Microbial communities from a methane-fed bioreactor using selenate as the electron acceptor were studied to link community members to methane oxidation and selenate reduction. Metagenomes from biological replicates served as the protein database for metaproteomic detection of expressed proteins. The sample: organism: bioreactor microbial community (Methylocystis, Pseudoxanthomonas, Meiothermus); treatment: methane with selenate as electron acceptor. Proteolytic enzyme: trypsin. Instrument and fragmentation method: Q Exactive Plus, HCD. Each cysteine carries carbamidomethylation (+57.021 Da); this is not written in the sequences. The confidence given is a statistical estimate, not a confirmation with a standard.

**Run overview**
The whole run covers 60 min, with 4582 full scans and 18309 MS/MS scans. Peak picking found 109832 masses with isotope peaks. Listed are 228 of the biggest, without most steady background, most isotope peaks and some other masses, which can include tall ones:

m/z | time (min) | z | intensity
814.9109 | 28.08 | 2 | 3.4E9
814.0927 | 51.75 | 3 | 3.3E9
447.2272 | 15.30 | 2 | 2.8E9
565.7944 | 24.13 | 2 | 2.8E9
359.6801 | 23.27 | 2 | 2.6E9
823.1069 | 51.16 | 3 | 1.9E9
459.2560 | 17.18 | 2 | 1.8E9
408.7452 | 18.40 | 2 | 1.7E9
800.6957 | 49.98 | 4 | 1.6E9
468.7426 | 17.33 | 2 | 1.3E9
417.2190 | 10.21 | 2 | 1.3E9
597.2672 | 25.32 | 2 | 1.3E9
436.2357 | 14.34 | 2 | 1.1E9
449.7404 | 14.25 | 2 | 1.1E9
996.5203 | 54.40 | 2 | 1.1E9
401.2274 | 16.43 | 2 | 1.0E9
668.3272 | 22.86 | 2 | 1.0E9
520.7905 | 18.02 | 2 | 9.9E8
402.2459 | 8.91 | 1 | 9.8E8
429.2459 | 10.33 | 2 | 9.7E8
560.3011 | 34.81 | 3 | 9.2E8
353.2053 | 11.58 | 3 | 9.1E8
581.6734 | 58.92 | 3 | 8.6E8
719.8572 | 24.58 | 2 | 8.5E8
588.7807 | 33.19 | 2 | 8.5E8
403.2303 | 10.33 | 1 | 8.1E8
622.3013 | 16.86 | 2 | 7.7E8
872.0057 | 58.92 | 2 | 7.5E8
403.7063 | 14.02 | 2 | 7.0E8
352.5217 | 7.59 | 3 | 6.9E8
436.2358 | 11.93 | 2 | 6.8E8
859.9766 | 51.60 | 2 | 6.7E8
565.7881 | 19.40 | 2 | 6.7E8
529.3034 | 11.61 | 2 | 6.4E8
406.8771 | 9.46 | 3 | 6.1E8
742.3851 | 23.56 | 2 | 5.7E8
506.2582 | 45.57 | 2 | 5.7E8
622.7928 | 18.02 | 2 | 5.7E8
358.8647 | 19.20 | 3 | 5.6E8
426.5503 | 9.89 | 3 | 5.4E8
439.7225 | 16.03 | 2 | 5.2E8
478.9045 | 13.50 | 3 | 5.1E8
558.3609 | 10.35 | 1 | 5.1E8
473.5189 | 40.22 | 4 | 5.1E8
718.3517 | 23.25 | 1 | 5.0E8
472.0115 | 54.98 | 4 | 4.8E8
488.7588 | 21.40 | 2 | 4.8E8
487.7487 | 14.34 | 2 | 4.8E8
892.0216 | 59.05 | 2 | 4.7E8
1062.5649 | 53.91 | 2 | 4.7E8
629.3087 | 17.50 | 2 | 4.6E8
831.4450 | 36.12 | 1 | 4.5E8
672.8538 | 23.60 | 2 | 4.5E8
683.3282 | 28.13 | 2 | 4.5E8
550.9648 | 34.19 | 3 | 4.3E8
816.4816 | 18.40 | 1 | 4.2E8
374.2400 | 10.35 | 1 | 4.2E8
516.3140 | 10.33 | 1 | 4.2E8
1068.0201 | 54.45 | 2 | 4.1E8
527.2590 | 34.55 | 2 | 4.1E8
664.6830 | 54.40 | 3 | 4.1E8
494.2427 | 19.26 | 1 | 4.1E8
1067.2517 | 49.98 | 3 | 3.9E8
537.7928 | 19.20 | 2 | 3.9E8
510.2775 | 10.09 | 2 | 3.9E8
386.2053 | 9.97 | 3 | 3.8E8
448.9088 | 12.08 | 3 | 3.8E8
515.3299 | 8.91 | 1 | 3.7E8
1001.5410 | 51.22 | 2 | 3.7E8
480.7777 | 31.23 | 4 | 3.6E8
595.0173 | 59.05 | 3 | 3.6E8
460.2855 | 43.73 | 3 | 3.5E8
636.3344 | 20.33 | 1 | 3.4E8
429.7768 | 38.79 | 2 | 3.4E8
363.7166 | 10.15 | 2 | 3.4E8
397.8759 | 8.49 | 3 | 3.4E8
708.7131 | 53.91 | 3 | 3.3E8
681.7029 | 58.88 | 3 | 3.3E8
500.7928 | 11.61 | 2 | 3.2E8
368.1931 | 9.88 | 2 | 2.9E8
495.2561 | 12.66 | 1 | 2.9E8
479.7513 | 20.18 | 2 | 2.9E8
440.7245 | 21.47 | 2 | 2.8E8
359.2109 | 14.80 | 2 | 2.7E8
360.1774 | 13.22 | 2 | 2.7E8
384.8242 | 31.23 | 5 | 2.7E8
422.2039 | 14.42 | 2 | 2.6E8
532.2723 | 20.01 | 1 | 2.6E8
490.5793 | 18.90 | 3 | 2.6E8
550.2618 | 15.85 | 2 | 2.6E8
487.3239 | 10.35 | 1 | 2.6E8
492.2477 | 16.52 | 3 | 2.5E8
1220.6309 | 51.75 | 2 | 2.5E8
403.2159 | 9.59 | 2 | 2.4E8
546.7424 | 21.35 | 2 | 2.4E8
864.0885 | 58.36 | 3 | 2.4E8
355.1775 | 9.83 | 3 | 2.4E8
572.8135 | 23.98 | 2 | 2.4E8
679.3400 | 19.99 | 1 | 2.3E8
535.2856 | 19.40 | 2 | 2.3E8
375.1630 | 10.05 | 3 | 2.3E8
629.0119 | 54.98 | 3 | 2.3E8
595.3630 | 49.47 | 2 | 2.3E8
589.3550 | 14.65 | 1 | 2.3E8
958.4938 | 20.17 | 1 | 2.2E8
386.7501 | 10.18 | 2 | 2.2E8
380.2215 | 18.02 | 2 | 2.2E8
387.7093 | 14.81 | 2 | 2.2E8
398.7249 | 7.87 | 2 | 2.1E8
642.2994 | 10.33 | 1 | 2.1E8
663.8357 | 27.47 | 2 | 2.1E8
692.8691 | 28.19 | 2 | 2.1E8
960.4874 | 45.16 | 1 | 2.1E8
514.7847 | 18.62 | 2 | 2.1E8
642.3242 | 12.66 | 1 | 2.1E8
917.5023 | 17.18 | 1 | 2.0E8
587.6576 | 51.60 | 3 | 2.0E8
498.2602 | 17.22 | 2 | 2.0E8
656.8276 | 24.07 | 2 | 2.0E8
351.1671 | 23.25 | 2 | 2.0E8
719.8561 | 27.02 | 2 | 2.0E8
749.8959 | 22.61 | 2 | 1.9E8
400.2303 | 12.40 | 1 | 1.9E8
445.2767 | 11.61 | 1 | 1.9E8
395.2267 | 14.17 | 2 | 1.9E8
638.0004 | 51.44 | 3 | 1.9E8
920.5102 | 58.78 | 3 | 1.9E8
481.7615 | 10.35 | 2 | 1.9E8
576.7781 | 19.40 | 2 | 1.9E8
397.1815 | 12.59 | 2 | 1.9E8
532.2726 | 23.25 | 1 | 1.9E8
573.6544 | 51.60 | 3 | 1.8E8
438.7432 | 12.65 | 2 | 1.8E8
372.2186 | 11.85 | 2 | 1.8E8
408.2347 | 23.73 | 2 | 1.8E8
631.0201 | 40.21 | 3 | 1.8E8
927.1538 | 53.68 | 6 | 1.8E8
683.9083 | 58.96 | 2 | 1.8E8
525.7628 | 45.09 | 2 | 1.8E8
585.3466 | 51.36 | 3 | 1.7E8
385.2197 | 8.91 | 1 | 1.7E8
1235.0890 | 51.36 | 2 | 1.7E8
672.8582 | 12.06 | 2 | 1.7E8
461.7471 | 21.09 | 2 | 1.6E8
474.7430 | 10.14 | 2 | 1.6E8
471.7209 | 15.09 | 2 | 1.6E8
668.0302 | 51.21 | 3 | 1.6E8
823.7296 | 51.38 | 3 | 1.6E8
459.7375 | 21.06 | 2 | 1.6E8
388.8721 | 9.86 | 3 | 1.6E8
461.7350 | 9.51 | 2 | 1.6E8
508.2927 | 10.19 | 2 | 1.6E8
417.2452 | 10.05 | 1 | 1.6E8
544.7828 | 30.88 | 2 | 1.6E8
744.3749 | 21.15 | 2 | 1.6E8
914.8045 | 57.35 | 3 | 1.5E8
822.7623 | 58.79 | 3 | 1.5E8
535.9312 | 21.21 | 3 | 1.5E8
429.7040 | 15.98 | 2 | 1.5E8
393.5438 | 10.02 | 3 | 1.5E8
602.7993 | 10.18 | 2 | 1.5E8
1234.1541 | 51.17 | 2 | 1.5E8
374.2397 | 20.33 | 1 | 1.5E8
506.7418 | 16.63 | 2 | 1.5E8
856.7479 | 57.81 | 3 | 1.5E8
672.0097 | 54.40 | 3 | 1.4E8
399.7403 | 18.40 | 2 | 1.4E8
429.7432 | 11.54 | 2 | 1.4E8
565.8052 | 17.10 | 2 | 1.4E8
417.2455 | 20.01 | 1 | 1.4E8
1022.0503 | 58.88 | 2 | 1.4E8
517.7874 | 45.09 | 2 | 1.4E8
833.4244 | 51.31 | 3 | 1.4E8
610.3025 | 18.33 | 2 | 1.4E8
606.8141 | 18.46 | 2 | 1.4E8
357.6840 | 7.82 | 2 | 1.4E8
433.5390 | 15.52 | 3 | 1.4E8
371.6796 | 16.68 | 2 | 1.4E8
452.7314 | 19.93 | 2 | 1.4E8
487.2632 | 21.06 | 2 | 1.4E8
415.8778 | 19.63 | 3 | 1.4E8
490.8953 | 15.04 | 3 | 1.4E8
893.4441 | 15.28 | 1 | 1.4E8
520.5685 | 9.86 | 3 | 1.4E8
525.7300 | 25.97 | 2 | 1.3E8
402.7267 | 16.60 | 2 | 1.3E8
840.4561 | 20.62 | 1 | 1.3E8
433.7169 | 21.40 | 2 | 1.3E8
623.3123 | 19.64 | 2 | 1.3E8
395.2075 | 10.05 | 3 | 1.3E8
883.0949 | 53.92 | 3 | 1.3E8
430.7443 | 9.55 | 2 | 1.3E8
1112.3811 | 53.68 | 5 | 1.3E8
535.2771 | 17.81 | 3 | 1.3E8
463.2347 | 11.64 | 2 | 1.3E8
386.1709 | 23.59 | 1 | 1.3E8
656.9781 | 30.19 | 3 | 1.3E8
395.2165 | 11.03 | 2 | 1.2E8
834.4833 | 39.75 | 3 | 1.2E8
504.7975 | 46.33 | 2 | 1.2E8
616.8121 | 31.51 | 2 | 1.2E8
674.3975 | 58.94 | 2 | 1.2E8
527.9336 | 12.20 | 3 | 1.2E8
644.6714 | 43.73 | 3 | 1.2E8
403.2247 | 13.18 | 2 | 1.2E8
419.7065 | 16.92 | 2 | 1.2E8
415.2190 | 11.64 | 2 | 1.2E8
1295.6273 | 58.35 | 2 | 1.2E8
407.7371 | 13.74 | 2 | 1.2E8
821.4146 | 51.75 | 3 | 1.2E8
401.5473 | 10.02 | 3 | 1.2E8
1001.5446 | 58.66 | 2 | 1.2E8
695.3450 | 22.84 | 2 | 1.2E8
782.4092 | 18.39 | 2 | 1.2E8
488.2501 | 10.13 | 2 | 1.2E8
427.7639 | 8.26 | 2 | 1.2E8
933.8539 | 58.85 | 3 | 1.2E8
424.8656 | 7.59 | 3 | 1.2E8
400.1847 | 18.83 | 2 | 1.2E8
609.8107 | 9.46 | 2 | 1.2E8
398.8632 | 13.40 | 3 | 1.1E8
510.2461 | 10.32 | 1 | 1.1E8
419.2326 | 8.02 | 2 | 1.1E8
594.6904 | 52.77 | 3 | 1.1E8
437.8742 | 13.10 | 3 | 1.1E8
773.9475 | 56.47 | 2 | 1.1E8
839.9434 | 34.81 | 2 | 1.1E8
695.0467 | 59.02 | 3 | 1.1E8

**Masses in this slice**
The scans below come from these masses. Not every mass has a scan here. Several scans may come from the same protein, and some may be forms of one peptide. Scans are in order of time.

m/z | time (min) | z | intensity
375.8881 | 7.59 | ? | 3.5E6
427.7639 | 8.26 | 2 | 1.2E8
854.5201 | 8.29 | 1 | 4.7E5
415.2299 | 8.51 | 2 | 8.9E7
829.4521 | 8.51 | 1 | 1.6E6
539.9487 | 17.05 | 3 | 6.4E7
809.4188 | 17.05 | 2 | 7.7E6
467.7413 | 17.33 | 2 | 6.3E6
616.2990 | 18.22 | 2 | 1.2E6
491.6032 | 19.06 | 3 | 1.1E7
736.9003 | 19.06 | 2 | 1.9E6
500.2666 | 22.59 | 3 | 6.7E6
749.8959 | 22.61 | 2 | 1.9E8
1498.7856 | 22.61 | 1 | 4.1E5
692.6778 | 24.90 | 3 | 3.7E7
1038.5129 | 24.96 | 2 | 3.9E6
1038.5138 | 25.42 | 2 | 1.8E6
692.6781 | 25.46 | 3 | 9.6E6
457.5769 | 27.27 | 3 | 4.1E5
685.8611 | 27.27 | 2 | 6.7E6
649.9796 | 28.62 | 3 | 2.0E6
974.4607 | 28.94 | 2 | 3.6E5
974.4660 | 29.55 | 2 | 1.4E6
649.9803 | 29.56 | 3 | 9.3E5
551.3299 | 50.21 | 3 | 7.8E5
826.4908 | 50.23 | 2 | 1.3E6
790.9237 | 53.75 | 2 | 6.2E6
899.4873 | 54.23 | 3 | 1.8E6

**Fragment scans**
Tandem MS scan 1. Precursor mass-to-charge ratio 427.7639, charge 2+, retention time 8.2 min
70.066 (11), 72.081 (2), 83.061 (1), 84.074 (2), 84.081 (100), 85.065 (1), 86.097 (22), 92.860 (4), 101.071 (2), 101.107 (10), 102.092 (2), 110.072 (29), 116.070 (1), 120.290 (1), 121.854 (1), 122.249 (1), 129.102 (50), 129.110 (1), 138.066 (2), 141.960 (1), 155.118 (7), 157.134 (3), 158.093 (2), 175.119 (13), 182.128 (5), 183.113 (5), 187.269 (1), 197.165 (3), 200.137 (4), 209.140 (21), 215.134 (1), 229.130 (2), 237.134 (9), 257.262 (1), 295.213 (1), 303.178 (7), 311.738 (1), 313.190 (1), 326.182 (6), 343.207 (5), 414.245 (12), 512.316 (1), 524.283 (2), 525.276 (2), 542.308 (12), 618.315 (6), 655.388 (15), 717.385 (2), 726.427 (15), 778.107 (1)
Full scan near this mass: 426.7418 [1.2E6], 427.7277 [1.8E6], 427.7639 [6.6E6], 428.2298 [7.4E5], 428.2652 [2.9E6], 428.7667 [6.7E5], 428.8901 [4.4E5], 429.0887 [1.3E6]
Peak annotations: 175.119 y1 +R | 343.207 y3 +PA | 414.245 y4 +A | 542.308 y5 +Q | 655.388 y6 +I | 726.427 y7 +A | 200.137 b2 +KA | 512.316 b5 +IQA | 158.093 y1-NH3 | 229.130 y2-NH3 | 326.182 y3-NH3 | 525.276 y5-NH3 | 182.128 b2-H2O | 183.113 b2-NH3 | 295.213 b3-H2O | 101.107 a1 | 70.066 immonium P | 84.081 immonium K-NH3 | 86.097 immonium L/I | 101.071 immonium Q
Possible peptides:
1. KAIQAPAR [99%]

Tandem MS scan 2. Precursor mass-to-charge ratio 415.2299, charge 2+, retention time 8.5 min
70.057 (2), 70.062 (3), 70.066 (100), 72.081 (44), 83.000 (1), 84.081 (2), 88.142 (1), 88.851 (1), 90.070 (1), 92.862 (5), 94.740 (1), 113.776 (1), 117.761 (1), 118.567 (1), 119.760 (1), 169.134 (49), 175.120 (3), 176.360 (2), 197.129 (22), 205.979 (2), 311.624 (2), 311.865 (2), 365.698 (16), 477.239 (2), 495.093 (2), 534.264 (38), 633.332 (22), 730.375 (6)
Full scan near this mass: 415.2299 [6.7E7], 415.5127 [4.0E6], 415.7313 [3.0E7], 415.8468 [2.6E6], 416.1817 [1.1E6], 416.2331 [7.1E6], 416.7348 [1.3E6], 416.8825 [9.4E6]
Peak annotations: 175.120 y1 +R | 477.239 y4 +STN | 534.264 y5 +G | 633.332 y6 +V | 365.698 y7^2+ +P | 197.129 b2 +VP | 169.134 a2 | 70.066 immonium P | 72.081 immonium V
Possible peptides:
1. VPVGSTNR [85%]

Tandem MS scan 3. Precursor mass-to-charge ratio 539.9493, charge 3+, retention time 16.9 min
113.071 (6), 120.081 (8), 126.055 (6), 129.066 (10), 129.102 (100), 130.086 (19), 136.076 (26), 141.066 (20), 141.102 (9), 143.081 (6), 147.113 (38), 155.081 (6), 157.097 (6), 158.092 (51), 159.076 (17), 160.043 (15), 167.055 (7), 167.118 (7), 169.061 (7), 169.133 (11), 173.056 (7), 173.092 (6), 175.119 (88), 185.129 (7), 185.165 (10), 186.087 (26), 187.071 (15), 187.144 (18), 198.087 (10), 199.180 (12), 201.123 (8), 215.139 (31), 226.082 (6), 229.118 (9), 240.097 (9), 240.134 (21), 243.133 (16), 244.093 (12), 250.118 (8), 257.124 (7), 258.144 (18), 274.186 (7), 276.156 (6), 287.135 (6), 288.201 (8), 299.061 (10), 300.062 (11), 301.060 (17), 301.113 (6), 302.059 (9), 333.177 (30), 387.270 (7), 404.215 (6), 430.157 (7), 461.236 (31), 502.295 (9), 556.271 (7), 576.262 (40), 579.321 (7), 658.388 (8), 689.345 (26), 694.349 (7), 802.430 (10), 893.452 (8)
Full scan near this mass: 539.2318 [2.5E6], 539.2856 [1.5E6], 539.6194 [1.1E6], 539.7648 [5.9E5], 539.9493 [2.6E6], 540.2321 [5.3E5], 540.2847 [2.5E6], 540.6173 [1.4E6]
Peak annotations: 147.113 y1 +K | 276.156 y2 +E | 333.177 y3 +G | 404.215 y4 +A | 461.236 y5 +G | 576.262 y6 +D | 689.345 y7 +I | 802.430 y8 +I | 243.133 b2 +IE | 129.102 y1-H2O | 130.086 y1-NH3 | 258.144 y2-H2O | 215.139 a2 | 186.087 int GAG | 244.093 int DGA | 301.113 int DGAG
Possible peptides:
1. IEKENTTIIDGAGEK [99%]

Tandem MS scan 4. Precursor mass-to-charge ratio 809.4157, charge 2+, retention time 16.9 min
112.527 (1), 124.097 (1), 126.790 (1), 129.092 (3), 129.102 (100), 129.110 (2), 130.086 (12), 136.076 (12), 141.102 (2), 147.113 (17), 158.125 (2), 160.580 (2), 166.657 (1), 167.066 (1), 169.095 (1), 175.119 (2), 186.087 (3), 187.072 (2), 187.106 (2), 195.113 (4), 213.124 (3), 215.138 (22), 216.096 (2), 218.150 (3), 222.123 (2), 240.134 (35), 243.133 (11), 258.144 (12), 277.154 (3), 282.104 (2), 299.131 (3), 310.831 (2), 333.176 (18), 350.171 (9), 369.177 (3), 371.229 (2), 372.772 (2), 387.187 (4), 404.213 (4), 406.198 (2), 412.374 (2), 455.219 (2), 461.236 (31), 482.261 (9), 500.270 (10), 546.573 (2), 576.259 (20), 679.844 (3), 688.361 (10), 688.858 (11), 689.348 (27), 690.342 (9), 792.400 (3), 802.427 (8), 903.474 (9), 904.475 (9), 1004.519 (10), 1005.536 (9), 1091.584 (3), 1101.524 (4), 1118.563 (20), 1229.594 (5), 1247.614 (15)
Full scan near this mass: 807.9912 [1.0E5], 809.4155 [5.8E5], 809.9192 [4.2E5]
Same neutral mass as scan 3, at another charge and at about the same time. The peaks in common include scan 3's b2, y1, y3, y4, y5, y6, y7 and y8.
Peak annotations: 147.113 y1 +K | 333.176 y3 +GE | 404.213 y4 +A | 461.236 y5 +G | 576.259 y6 +D | 689.348 y7 +I | 802.427 y8 +I | 903.474 y9 +T | 1004.519 y10 +T | 1118.563 y11 +N | 1247.614 y12 +E | 688.361 y13^2+ +K | 243.133 b2 +IE | 371.229 b3 +K | 500.270 b4 +E | 129.102 y1-H2O | 130.086 y1-NH3 | 258.144 y2-H2O | 387.187 y4-NH3 | 1101.524 y11-NH3 | 1229.594 y12-H2O | 679.844 y13-NH3^2+ | 482.261 b4-H2O | 215.138 a2 | 186.087 int GAG | 187.072 int GE | 216.096 int NT | 688.858 y13^2+ M+1 | 904.475 y9 M+1
Possible peptides:
1. IEKENTTIIDGAGEK [90%]

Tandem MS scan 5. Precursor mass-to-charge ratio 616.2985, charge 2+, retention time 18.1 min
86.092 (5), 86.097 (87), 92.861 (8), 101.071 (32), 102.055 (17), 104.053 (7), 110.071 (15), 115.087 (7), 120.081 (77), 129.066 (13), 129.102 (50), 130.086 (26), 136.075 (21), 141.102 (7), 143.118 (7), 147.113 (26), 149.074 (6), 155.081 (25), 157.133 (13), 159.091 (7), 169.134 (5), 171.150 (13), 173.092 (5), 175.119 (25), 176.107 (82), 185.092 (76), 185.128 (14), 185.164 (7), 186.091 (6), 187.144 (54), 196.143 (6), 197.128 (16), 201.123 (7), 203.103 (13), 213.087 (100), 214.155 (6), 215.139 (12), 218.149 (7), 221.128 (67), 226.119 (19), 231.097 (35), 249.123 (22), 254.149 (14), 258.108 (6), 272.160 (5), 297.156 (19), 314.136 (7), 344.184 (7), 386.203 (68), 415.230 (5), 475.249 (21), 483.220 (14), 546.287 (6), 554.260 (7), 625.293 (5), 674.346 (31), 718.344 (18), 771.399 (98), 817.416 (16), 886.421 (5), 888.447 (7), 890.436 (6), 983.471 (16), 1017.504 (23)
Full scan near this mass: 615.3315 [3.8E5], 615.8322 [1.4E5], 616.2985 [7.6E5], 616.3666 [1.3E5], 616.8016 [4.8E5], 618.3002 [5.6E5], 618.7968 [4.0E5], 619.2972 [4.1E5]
Peak annotations: 147.113 y1 +K | 218.149 y2 +A | 475.249 y5 +GEA | 546.287 y6 +A | 674.346 y8 +GA | 771.399 y9 +P | 386.203 y9^2+ | 886.421 y10 +D | 983.471 y11 +P | 249.123 b2 +FT | 129.102 y1-H2O | 130.086 y1-NH3 | 201.123 y2-NH3 | 272.160 y3-NH3 | 221.128 a2 | 226.119 int PGA | 258.108 int AGE | 297.156 int PGAA | 314.136 int TPD | 483.220 int PGAAGE | 102.055 immonium E | 120.081 immonium F
Possible peptides:
1. FTPDPGAAGEAAK [99%]

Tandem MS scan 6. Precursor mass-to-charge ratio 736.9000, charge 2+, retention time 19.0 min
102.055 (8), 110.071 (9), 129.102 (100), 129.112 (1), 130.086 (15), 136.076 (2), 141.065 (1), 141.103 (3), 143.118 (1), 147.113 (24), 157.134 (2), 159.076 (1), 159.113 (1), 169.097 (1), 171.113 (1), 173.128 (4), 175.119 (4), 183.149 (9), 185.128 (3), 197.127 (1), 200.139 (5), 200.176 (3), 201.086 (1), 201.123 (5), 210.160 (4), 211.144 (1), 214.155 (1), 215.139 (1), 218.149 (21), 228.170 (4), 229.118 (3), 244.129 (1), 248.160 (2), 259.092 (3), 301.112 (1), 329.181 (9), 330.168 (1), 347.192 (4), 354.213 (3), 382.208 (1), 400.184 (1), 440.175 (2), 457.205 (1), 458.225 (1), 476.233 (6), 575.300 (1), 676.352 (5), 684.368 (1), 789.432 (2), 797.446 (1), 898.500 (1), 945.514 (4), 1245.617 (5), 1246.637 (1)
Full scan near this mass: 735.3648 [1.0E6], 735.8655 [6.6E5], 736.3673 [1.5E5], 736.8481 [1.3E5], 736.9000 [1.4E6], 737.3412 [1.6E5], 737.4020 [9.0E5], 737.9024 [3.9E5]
Peak annotations: 147.113 y1 +K | 218.149 y2 +A | 347.192 y3 +E | 476.233 y4 +E | 575.300 y5 +V | 676.352 y6 +T | 789.432 y7 +I | 945.514 y9 +GV | 1245.617 y12 +GNE | 228.170 b2 +KV | 684.368 b7 | 797.446 b8 +I | 898.500 b9 +T | 129.102 y1-H2O | 130.086 y1-NH3 | 200.139 y2-H2O | 201.123 y2-NH3 | 329.181 y3-H2O | 330.168 y3-NH3 | 458.225 y4-H2O | 210.160 b2-H2O | 211.144 b2-NH3 | 382.208 b4-NH3 | 200.176 a2 | 197.127 int IT-H2O | 201.086 int EA | 215.139 int IT | 229.118 int VE | 259.092 int EE | 301.112 int GNE | 400.184 int VGNE | 102.055 immonium E
Possible peptides:
1. KVGNEGVITVEEAK [99%]

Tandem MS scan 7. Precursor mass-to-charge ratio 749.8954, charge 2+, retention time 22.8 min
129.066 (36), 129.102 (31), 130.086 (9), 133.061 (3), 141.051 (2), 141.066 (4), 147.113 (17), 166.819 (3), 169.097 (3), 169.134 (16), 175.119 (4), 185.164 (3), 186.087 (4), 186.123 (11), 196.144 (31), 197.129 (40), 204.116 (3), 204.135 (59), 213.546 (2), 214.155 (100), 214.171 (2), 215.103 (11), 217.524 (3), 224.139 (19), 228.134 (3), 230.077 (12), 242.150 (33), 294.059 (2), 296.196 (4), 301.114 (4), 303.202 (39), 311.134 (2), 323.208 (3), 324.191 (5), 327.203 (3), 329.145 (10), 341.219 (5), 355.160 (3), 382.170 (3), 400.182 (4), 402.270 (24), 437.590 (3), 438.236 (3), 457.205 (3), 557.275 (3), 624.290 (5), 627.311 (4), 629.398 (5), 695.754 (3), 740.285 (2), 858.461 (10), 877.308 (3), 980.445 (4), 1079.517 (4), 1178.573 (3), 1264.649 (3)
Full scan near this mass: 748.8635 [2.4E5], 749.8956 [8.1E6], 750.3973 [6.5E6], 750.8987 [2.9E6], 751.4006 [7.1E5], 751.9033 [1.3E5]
Peak annotations: 147.113 y1 +K | 204.135 y2 +G | 303.202 y3 +V | 402.270 y4 +V | 629.398 y7 +GAV | 858.461 y10 +GGD | 242.150 b2 +QI | 341.219 b3 +V | 129.102 y1-H2O | 130.086 y1-NH3 | 186.123 y2-H2O | 224.139 b2-H2O | 323.208 b3-H2O | 324.191 b3-NH3 | 438.236 b4-H2O | 980.445 b11-H2O | 1079.517 b12-H2O | 1178.573 b13-H2O | 214.155 a2 | 129.066 int AG | 186.087 int NA | 215.103 int VD | 228.134 int GAV | 230.077 int DN | 301.114 int DNA | 327.203 int GAVV | 329.145 int VDN | 400.182 int VDNA
Possible peptides:
1. QIVDNAGGDGAVVVGK [99%]

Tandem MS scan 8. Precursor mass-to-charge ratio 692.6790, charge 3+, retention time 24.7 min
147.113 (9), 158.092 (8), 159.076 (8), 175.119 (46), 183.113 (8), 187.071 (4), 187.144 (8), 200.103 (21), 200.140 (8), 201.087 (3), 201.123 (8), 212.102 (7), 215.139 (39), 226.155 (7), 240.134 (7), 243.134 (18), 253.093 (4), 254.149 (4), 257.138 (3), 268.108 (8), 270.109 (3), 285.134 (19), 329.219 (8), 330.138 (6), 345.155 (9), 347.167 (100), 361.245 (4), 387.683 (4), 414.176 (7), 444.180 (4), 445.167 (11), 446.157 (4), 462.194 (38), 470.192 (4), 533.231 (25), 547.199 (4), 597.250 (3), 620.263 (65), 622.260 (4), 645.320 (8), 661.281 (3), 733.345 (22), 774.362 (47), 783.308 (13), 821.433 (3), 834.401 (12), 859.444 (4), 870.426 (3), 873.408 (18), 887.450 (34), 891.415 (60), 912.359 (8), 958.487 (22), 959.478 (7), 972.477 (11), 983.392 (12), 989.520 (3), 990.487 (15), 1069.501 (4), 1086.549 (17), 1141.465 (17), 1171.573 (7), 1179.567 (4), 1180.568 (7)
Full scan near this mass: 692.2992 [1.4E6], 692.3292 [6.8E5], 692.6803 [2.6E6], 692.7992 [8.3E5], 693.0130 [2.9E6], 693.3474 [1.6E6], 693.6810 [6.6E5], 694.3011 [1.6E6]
Peak annotations: 175.119 y1 +R | 347.167 y3 +GD | 462.194 y4 +N(+0.98) | 533.231 y5 +A | 620.263 y6 +S | 733.345 y7 +I | 834.401 y8 +T | 891.415 y9 +G | 990.487 y10 +V | 329.219 b3 +KVT | 645.320 b6 +SND | 774.362 b7 +E | 387.683 b7^2+ | 887.450 b8 +I | 958.487 b9 +A | 1086.549 b10 +Q | 158.092 y1-NH3 | 330.138 y3-NH3 | 444.180 y4-H2O | 445.167 y4-NH3 | 873.408 y9-H2O | 972.477 y10-H2O | 1171.573 y12-H2O | 257.138 b5-NH3^2+ | 870.426 b8-NH3 | 159.076 int GT | 183.113 int VT-H2O | 187.071 int AN(+0.98) | 187.144 int TI-CO | 200.103 int AQ | 201.123 int VT | 215.139 int TI | 243.134 int EI
Possible peptides:
1. KVTSNDEIAQVGTISAN(+0.98)GDR [99%]

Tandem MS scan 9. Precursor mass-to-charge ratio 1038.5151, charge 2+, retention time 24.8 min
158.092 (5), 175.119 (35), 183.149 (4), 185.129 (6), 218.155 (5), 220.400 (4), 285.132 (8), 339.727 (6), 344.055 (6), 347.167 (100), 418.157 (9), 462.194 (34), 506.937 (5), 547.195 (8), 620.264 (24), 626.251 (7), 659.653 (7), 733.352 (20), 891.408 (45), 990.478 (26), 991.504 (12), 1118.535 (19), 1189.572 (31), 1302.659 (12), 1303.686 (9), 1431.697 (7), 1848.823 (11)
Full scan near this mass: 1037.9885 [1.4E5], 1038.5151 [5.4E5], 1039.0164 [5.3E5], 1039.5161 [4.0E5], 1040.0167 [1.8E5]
The same neutral mass as scan 8, in a different charge state and at about the same time. Shared peaks include that scan's y1, y3, y4, y6, y7, y9 and y10.
Peak annotations: 175.119 y1 +R | 347.167 y3 +GD | 462.194 y4 +N(+0.98) | 620.264 y6 +SA | 733.352 y7 +I | 891.408 y9 +GT | 990.478 y10 +V | 1118.535 y11 +Q | 1189.572 y12 +A | 1302.659 y13 +I | 1431.697 y14 +E | 1848.823 y18 | 158.092 y1-NH3 | 185.129 int IA | 418.157 int TSND
Possible peptides:
1. KVTSNDEIAQVGTISAN(+0.98)GDR [99%]

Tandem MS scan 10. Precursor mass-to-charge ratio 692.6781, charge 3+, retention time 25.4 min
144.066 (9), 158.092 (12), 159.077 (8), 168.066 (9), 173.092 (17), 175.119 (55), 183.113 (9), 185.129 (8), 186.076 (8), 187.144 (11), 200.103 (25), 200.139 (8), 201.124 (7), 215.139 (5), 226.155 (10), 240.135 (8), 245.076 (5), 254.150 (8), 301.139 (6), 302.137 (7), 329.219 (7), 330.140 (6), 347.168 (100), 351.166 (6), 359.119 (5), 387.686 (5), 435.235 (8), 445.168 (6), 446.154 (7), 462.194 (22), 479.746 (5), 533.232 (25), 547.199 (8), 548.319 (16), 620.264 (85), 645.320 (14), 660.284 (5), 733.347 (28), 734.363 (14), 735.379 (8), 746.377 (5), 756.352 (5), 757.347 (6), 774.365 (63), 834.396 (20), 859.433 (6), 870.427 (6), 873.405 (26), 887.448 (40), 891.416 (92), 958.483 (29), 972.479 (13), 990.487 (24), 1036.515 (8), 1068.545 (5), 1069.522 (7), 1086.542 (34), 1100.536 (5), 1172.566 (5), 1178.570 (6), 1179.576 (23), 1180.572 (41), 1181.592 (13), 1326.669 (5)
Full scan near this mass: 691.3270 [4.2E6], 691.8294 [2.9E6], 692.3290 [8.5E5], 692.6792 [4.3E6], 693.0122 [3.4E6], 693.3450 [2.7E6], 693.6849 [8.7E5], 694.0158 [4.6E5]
The same precursor as scan 8. Shared peaks include scan 8's y3, y4, y5, y6, y7, y8, y9 and y10.
Peak annotations: 175.119 y1 +R | 347.168 y3 +GD | 462.194 y4 +N(+0.98) | 533.232 y5 +A | 620.264 y6 +S | 733.347 y7 +I | 834.396 y8 +T | 891.416 y9 +G | 990.487 y10 +V | 329.219 b3 +KVT | 645.320 b6 +SND | 774.365 b7 +E | 387.686 b7^2+ | 887.448 b8 +I | 958.483 b9 +A | 479.746 b9^2+ | 1086.542 b10 +Q | 158.092 y1-NH3 | 330.140 y3-NH3 | 445.168 y4-NH3 | 873.405 y9-H2O | 972.479 y10-H2O | 1100.536 y11-H2O | 756.352 b7-H2O | 870.427 b8-NH3 | 1069.522 b10-NH3 | 159.077 int GT | 183.113 int VT-H2O | 185.129 int IA | 187.144 int TI-CO | 200.103 int AQ | 201.124 int VT | 215.139 int TI | 245.076 int DE | 359.119 int NDE | 446.154 int SNDE
Possible peptides:
1. KVTSNDEIAQVGTISAN(+0.98)GDR [99%]

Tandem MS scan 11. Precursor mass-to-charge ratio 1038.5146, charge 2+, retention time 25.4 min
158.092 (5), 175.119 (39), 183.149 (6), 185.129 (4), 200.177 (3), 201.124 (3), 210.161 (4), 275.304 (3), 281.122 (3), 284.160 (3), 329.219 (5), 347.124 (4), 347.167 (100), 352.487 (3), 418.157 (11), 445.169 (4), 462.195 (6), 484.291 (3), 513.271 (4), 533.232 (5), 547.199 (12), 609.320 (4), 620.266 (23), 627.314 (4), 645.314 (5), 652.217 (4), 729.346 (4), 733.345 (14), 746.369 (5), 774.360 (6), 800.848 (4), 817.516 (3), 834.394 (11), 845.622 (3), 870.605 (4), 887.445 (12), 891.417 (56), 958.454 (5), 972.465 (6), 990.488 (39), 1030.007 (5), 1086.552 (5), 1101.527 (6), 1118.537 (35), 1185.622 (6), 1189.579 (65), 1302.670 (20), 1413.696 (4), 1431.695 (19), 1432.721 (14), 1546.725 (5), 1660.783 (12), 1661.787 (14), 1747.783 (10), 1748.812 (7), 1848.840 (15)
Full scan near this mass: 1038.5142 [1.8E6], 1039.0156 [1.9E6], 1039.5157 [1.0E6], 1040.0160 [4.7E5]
Same neutral mass as scan 8, at another charge. Shared peaks include that scan's y3, y4, y5, y6, y7, y8, y9 and y10.
Peak annotations: 175.119 y1 +R | 347.167 y3 +GD | 462.195 y4 +N(+0.98) | 533.232 y5 +A | 620.266 y6 +S | 733.345 y7 +I | 834.394 y8 +T | 891.417 y9 +G | 990.488 y10 +V | 1118.537 y11 +Q | 1189.579 y12 +A | 1302.670 y13 +I | 1431.695 y14 +E | 1546.725 y15 +D | 1660.783 y16 +N | 1747.783 y17 +S | 1848.840 y18 +T | 329.219 b3 +KVT | 645.314 b6 +SND | 774.360 b7 +E | 887.445 b8 +I | 1086.552 b10 +AQ | 1185.622 b11 +V | 158.092 y1-NH3 | 445.169 y4-NH3 | 972.465 y10-H2O | 1101.527 y11-NH3 | 1413.696 y14-H2O | 210.161 b2-H2O | 513.271 b5-NH3 | 627.314 b6-H2O | 200.177 a2 | 746.369 a7 | 1030.007 p-NH3^2+ | 185.129 int IA | 201.124 int VT | 418.157 int TSND | 1661.787 y16 M+1
Possible peptides:
1. KVTSNDEIAQVGTISAN(+0.98)GDR [99%]

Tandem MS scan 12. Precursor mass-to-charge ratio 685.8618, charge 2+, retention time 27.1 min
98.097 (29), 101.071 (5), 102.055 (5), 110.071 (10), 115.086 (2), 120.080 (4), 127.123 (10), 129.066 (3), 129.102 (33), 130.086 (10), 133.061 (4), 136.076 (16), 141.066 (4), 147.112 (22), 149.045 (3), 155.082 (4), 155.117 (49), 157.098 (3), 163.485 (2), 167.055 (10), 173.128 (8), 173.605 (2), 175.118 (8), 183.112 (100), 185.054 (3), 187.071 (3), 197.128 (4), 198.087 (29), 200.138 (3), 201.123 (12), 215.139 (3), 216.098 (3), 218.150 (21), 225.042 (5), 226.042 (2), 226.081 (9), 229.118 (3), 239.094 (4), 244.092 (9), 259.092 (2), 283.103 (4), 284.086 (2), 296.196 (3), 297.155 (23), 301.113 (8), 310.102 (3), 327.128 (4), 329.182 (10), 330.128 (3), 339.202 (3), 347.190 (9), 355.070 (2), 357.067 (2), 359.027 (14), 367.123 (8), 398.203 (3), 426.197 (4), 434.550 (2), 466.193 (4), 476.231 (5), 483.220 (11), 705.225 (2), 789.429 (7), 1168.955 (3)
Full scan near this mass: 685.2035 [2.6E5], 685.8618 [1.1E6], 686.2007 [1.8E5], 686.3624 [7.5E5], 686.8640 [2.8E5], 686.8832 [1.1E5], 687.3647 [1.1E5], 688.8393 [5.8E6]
Relative to scan 6, this peptide measures about 102.08 Da lighter. Recurring here: that scan's y1, y2, y3, y4 and y7.
Peak annotations: 147.112 y1 +K | 218.150 y2 +A | 347.190 y3 +E | 476.231 y4 +E | 789.429 y7 +ITV | 183.112 b2 +(+26.02)-VG | 297.155 b3 +N | 426.197 b4 +E | 483.220 b5 +G | 129.102 y1-H2O | 130.086 y1-NH3 | 200.138 y2-H2O | 201.123 y2-NH3 | 329.182 y3-H2O | 466.193 b5-NH3 | 98.097 a1 | 155.117 a2 | 398.203 a4 | 157.098 int GV | 187.071 int EG | 197.128 int IT-H2O | 215.139 int IT | 216.098 int NE-CO | 226.081 int NE-H2O | 229.118 int VE | 244.092 int NE | 259.092 int EE | 283.103 int GNE-H2O | 301.113 int GNE | 330.128 int EEA | 102.055 immonium E
Possible peptides:
1. (+26.02)-VGNEGVITVEEAK [90%]

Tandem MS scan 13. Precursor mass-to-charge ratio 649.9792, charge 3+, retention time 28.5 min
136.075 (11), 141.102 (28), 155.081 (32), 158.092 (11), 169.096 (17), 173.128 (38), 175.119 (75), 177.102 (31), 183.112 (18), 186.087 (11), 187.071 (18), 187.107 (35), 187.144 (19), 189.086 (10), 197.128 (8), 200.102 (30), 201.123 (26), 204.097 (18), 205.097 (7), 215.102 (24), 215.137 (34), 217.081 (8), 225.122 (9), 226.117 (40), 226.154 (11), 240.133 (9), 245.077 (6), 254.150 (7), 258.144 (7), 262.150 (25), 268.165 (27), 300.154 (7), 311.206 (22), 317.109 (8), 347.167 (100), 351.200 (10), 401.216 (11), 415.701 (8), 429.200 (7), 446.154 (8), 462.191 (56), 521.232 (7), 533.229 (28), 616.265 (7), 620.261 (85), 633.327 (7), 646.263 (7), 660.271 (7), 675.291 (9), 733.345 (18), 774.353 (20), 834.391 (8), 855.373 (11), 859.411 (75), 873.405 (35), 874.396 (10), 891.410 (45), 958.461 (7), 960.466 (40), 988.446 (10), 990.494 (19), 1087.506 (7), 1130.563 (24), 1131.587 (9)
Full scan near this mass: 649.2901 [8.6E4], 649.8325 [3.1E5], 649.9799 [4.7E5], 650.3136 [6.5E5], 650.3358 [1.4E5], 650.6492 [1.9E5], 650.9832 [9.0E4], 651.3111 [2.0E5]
Relative to scan 10, the neutral mass is about 128.10 Da lighter. Recurring here: scan 10's y3, y4, y5, y6, y7, y8, y9 and y10. Shifted by that mass: scan 10's b3 to 201.123 (b2 here), b7 to 646.263 (b6 here), b10 to 958.461 (b9 here).
Peak annotations: 175.119 y1 +R | 347.167 y3 +GD | 462.191 y4 +N(+0.98) | 533.229 y5 +A | 620.261 y6 +S | 733.345 y7 +I | 834.391 y8 +T | 891.410 y9 +G | 990.494 y10 +V | 874.396 y17^2+ | 201.123 b2 +VT | 646.263 b6 | 958.461 b9 +IAQ | 158.092 y1-NH3 | 873.405 y9-H2O | 183.112 b2-H2O | 173.128 a2 | 187.071 int AN(+0.98) | 187.144 int TI-CO | 189.086 int TS | 197.128 int TI-H2O | 200.102 int AQ | 215.137 int TI | 217.081 int DE-CO | 240.133 int VGT-H2O | 245.077 int DE | 258.144 int VGT | 317.109 int SND
Possible peptides:
1. VTSNDEIAQVGTISAN(+0.98)GDR [99%]

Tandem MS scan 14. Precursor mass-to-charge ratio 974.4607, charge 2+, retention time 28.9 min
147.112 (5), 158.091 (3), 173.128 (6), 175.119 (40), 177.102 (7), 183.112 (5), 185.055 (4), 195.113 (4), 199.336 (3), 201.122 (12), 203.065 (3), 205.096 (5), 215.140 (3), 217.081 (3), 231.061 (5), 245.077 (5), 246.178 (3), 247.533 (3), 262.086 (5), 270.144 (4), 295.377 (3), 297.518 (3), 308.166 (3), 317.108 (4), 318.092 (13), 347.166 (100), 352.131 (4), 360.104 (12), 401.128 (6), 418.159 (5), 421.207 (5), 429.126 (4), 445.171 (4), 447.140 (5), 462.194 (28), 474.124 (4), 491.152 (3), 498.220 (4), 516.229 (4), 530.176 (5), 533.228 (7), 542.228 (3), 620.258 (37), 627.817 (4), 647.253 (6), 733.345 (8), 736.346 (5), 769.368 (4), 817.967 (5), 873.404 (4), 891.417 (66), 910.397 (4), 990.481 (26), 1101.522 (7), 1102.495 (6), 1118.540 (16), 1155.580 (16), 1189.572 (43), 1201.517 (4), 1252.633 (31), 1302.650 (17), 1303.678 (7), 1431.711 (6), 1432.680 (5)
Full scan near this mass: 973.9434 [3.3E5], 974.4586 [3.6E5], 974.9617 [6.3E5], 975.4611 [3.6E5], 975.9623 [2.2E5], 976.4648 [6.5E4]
Same neutral mass as scan 13, at another charge and at about the same time. The peaks in common include that scan's y1, y3, y4, y5, y6, y7, y9 and y10.
Peak annotations: 175.119 y1 +R | 347.166 y3 +GD | 462.194 y4 +N(+0.98) | 533.228 y5 +A | 620.258 y6 +S | 733.345 y7 +I | 891.417 y9 +GT | 990.481 y10 +V | 1118.540 y11 +Q | 1189.572 y12 +A | 1302.650 y13 +I | 1431.711 y14 +E | 201.122 b2 +VT | 158.091 y1-NH3 | 445.171 y4-NH3 | 873.404 y9-H2O | 1101.522 y11-NH3 | 183.112 b2-H2O | 270.144 b3-H2O | 173.128 a2 | 215.140 int TI | 217.081 int DE-CO | 245.077 int DE | 317.108 int SND | 418.159 int TSND
Possible peptides:
1. VTSNDEIAQVGTISAN(+0.98)GDR [90%]

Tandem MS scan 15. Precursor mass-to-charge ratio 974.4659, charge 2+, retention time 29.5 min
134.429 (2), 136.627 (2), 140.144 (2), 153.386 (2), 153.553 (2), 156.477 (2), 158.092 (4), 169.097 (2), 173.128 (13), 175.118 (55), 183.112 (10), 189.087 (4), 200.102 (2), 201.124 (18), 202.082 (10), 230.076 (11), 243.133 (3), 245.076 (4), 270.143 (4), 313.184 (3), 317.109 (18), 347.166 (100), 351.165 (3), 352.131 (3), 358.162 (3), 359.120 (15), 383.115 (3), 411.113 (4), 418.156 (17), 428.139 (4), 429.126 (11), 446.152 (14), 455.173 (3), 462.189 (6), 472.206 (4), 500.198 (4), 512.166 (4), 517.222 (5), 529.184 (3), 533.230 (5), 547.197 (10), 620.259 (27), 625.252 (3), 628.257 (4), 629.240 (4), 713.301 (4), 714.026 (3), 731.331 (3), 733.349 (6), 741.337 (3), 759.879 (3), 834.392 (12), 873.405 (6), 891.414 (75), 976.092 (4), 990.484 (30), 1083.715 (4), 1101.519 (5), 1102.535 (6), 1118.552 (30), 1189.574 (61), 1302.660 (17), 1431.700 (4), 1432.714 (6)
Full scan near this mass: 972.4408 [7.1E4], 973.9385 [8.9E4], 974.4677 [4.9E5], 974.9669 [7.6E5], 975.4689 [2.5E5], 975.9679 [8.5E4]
Same neutral mass as scan 13, in a different charge state. Shared peaks include that scan's y3, y4, y5, y6, y7, y8, y9 and y10.
Peak annotations: 175.118 y1 +R | 347.166 y3 +GD | 462.189 y4 +N(+0.98) | 533.230 y5 +A | 620.259 y6 +S | 733.349 y7 +I | 834.392 y8 +T | 891.414 y9 +G | 990.484 y10 +V | 1118.552 y11 +Q | 1189.574 y12 +A | 1302.660 y13 +I | 1431.700 y14 +E | 201.124 b2 +VT | 517.222 b5 +SND | 158.092 y1-NH3 | 873.405 y9-H2O | 1101.519 y11-NH3 | 183.112 b2-H2O | 270.143 b3-H2O | 500.198 b5-NH3 | 628.257 b6-H2O | 629.240 b6-NH3 | 741.337 b7-H2O | 173.128 a2 | 189.087 int TS | 200.102 int AQ | 202.082 int SN | 230.076 int ND | 243.133 int EI | 245.076 int DE | 313.184 int IAQ | 317.109 int SND | 358.162 int DEI | 359.120 int NDE | 418.156 int TSND | 446.152 int SNDE | 1432.714 y14 M+1
Possible peptides:
1. VTSNDEIAQVGTISAN(+0.98)GDR [99%]

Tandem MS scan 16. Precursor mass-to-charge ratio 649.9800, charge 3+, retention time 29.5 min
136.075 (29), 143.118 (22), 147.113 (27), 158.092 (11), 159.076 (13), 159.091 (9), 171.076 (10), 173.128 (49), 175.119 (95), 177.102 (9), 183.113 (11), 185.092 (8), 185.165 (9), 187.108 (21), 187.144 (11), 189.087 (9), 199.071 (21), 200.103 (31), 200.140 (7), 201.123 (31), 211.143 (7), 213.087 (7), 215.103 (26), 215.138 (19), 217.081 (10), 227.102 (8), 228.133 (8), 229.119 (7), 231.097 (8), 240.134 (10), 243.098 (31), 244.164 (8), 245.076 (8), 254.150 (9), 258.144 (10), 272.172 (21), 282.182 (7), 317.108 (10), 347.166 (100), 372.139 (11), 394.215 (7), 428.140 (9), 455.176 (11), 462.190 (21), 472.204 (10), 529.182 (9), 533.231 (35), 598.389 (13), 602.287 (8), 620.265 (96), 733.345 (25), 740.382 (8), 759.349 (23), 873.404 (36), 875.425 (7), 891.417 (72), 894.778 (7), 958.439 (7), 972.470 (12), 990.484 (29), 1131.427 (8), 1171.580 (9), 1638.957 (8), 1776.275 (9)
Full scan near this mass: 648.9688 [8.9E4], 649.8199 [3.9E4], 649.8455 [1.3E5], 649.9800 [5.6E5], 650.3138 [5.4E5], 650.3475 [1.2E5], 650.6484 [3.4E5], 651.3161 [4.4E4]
Same neutral mass as scan 15, in a different charge state and at about the same time. The peaks in common include scan 15's y1, y3, y4, y5, y6, y7, y9 and y10.
Peak annotations: 175.119 y1 +R | 347.166 y3 +GD | 462.190 y4 +N(+0.98) | 533.231 y5 +A | 620.265 y6 +S | 733.345 y7 +I | 891.417 y9 +GT | 990.484 y10 +V | 201.123 b2 +VT | 759.349 b7 | 958.439 b9 +AQ | 158.092 y1-NH3 | 873.404 y9-H2O | 972.470 y10-H2O | 1171.580 y12-H2O | 183.113 b2-H2O | 173.128 a2 | 159.076 int GT | 171.076 int TS-H2O | 187.144 int TI-CO | 189.087 int TS | 200.103 int AQ | 200.140 int QV-CO | 215.138 int TI | 217.081 int DE-CO | 228.133 int QV | 240.134 int VGT-H2O | 245.076 int DE | 258.144 int VGT | 317.108 int SND | 472.204 int NDEI
Possible peptides:
1. VTSNDEIAQVGTISAN(+0.98)GDR [99%]

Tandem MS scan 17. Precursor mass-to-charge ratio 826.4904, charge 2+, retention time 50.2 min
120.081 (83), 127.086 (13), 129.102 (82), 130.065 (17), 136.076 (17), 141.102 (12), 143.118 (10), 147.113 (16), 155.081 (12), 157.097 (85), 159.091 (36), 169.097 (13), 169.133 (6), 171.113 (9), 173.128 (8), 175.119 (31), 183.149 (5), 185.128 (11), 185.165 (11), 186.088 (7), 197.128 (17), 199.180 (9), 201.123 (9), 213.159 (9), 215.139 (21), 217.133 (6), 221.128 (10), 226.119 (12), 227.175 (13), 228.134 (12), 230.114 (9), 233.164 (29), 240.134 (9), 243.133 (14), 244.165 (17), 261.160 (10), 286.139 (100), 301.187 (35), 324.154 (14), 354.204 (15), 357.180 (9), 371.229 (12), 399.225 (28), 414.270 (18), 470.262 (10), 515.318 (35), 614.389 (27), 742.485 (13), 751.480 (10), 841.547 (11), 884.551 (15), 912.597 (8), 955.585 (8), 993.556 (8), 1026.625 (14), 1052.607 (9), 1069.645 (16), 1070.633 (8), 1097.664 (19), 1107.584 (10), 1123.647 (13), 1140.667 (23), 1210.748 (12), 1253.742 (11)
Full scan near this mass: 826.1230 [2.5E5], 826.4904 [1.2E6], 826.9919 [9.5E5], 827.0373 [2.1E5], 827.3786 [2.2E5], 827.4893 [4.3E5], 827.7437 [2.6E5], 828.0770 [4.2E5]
Peak annotations: 147.113 y1 +K | 244.165 y2 +P | 301.187 y3 +G | 414.270 y4 +L | 515.318 y5 +T | 614.389 y6 +V | 742.485 y7 +K | 841.547 y8 +V | 912.597 y9 +A | 1026.625 y10 +N | 1140.667 y11 +N | 1253.742 y12 +L | 157.097 b2 +GV | 286.139 b3 +E | 399.225 b4 +I | 1123.647 y11-NH3 | 129.102 a2 | 371.229 a4 | 127.086 int GP-CO | 143.118 int AV-CO | 155.081 int GP | 171.113 int AV | 173.128 int VT-CO | 186.088 int NA | 197.128 int TL-H2O | 199.180 int IL-CO | 201.123 int VT | 215.139 int TL | 227.175 int IL | 228.134 int LN | 243.133 int EI | 470.262 int EILN
Possible peptides:
1. GVEILNNAVKVTLGPK [99%]

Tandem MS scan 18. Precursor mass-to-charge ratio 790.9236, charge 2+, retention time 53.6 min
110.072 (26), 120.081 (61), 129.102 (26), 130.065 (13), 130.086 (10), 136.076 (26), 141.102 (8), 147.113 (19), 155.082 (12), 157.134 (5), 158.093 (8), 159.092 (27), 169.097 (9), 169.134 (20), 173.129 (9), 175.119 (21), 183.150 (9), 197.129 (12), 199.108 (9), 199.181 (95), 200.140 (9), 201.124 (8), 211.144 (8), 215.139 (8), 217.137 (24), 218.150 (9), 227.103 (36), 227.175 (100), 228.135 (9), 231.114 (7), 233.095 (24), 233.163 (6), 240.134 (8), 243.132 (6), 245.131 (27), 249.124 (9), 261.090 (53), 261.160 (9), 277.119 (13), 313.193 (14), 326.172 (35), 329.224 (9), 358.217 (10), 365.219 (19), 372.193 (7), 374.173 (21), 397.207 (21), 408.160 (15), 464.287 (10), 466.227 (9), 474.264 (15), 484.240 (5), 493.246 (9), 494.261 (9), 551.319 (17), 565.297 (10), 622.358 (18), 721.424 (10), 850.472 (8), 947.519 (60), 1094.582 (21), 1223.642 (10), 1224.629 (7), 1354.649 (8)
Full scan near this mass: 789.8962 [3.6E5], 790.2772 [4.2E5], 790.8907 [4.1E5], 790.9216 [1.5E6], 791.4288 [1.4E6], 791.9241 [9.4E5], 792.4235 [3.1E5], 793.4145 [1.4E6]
Peak annotations: 147.113 y1 +K | 218.150 y2 +A | 365.219 y3 +F | 464.287 y4 +V | 1223.642 y11 | 227.175 b2 +IL | 358.217 b3 +M | 129.102 y1-H2O | 130.086 y1-NH3 | 200.140 y2-H2O | 201.124 y2-NH3 | 199.181 a2 | 326.172 int PEV | 374.173 int FPE | 397.207 int PEVA | 120.081 immonium F
Possible peptides:
1. ILMDFPEVATVFAK [90%]

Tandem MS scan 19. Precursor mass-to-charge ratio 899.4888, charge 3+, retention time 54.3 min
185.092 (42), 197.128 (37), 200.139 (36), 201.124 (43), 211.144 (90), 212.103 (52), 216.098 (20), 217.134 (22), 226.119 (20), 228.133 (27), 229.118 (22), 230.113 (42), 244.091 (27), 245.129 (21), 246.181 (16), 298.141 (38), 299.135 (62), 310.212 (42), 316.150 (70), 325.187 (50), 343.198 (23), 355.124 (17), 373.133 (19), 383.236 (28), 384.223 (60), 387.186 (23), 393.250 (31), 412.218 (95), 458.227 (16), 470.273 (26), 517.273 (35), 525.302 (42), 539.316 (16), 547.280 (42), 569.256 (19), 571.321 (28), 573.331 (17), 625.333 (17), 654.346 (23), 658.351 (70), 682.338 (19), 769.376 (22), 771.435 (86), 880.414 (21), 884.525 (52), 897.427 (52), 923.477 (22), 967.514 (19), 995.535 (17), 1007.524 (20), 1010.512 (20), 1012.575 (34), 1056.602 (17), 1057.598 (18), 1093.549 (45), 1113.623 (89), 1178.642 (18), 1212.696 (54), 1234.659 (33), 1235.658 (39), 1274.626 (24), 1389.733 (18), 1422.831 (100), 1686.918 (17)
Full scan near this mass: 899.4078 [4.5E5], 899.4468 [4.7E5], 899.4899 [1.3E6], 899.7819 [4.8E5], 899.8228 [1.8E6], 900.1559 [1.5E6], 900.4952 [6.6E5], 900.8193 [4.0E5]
Peak annotations: 246.181 y2 +VK | 383.236 y3 +H | 470.273 y4 +S | 571.321 y5 +T | 658.351 y6 +S | 771.435 y7 +L | 884.525 y8 +L | 1012.575 y9 +Q | 1113.623 y10 +T | 1212.696 y11 +V | 1422.831 y13 +PI | 185.092 b2 +SP | 299.135 b3 +N | 412.218 b4 +I | 525.302 b5 +I | 654.346 b6 +E | 769.376 b7 +D | 897.427 b8 +Q | 1010.512 b9 +I | 1274.626 b11 +TY | 1093.549 b10-H2O | 384.223 a4 | 200.139 int NI-CO | 201.124 int VT | 211.144 int PI | 212.103 int PN | 216.098 int DQ-CO | 228.133 int NI | 230.113 int TQ | 244.091 int DQ | 310.212 int PIV | 325.187 int PNI | 343.198 int QIT | 355.124 int EDQ-H2O | 373.133 int EDQ | 458.227 int DQIT | 539.316 int PIVTQ | 682.338 int PNIIED
Possible peptides:
1. SPNIIEDQITYPIVTQLLSTSHVK [95%]

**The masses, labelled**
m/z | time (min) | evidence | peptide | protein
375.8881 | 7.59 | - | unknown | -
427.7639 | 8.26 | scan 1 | KAIQAPAR | groL
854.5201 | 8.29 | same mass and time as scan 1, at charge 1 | KAIQAPAR | groL
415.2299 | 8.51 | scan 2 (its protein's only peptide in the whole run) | VPVGSTNR | Uncharacterized protein (A0A9W6GWH7) (rests on one peptide)
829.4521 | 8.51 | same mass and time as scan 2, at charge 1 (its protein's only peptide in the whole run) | VPVGSTNR | Uncharacterized protein (A0A9W6GWH7) (rests on one peptide)
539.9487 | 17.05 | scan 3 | IEKENTTIIDGAGEK | groL
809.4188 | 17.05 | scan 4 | IEKENTTIIDGAGEK | groL
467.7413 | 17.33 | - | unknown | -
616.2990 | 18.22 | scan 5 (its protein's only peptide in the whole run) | FTPDPGAAGEAAK | Helicase (A0ABX6EL70) (rests on one peptide)
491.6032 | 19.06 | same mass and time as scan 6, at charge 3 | KVGNEGVITVEEAK | groL
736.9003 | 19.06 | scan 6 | KVGNEGVITVEEAK | groL
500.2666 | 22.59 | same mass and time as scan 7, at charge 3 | QIVDNAGGDGAVVVGK | groL
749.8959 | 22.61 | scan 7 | QIVDNAGGDGAVVVGK | groL
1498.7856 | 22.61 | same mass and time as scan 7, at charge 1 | QIVDNAGGDGAVVVGK | groL
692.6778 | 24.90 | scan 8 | KVTSNDEIAQVGTISAN(+0.98)GDR | a variant or close relative of groL
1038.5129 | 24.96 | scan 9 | KVTSNDEIAQVGTISAN(+0.98)GDR | a variant or close relative of groL
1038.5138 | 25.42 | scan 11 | KVTSNDEIAQVGTISAN(+0.98)GDR | a variant or close relative of groL
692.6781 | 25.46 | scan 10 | KVTSNDEIAQVGTISAN(+0.98)GDR | a variant or close relative of groL
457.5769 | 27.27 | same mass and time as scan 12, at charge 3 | (+26.02)-VGNEGVITVEEAK | groL
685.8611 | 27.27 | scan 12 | (+26.02)-VGNEGVITVEEAK | groL
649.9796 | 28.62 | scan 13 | VTSNDEIAQVGTISAN(+0.98)GDR | a variant or close relative of groL
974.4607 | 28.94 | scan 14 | VTSNDEIAQVGTISAN(+0.98)GDR | a variant or close relative of groL
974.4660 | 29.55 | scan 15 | VTSNDEIAQVGTISAN(+0.98)GDR | a variant or close relative of groL
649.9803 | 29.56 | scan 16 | VTSNDEIAQVGTISAN(+0.98)GDR | a variant or close relative of groL
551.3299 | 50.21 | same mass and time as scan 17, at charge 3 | GVEILNNAVKVTLGPK | groL
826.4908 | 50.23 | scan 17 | GVEILNNAVKVTLGPK | groL
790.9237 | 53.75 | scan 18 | ILMDFPEVATVFAK | Efflux RND transporter permease subunit (A0A3G8MCB0)
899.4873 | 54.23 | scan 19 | SPNIIEDQITYPIVTQLLSTSHVK | Efflux RND transporter permease subunit (A0A3G8MCB0)

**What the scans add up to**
- Scans 1, 3, 4, 6, 7, 8, 9, 10, 11, 12, 13, 14, 15, 16 and 17: 8 peptides of Chaperonin GroEL (groL, A0ABX6EJM1, Methylocystis rosea) or of its close relatives.
- Scans 18 and 19: 2 peptides of Efflux RND transporter permease subunit (EHO51_18580, A0A3G8MCB0, Methylocystis rosea). These scans cover residues 57-80 and 593-606 of its 1050 residues.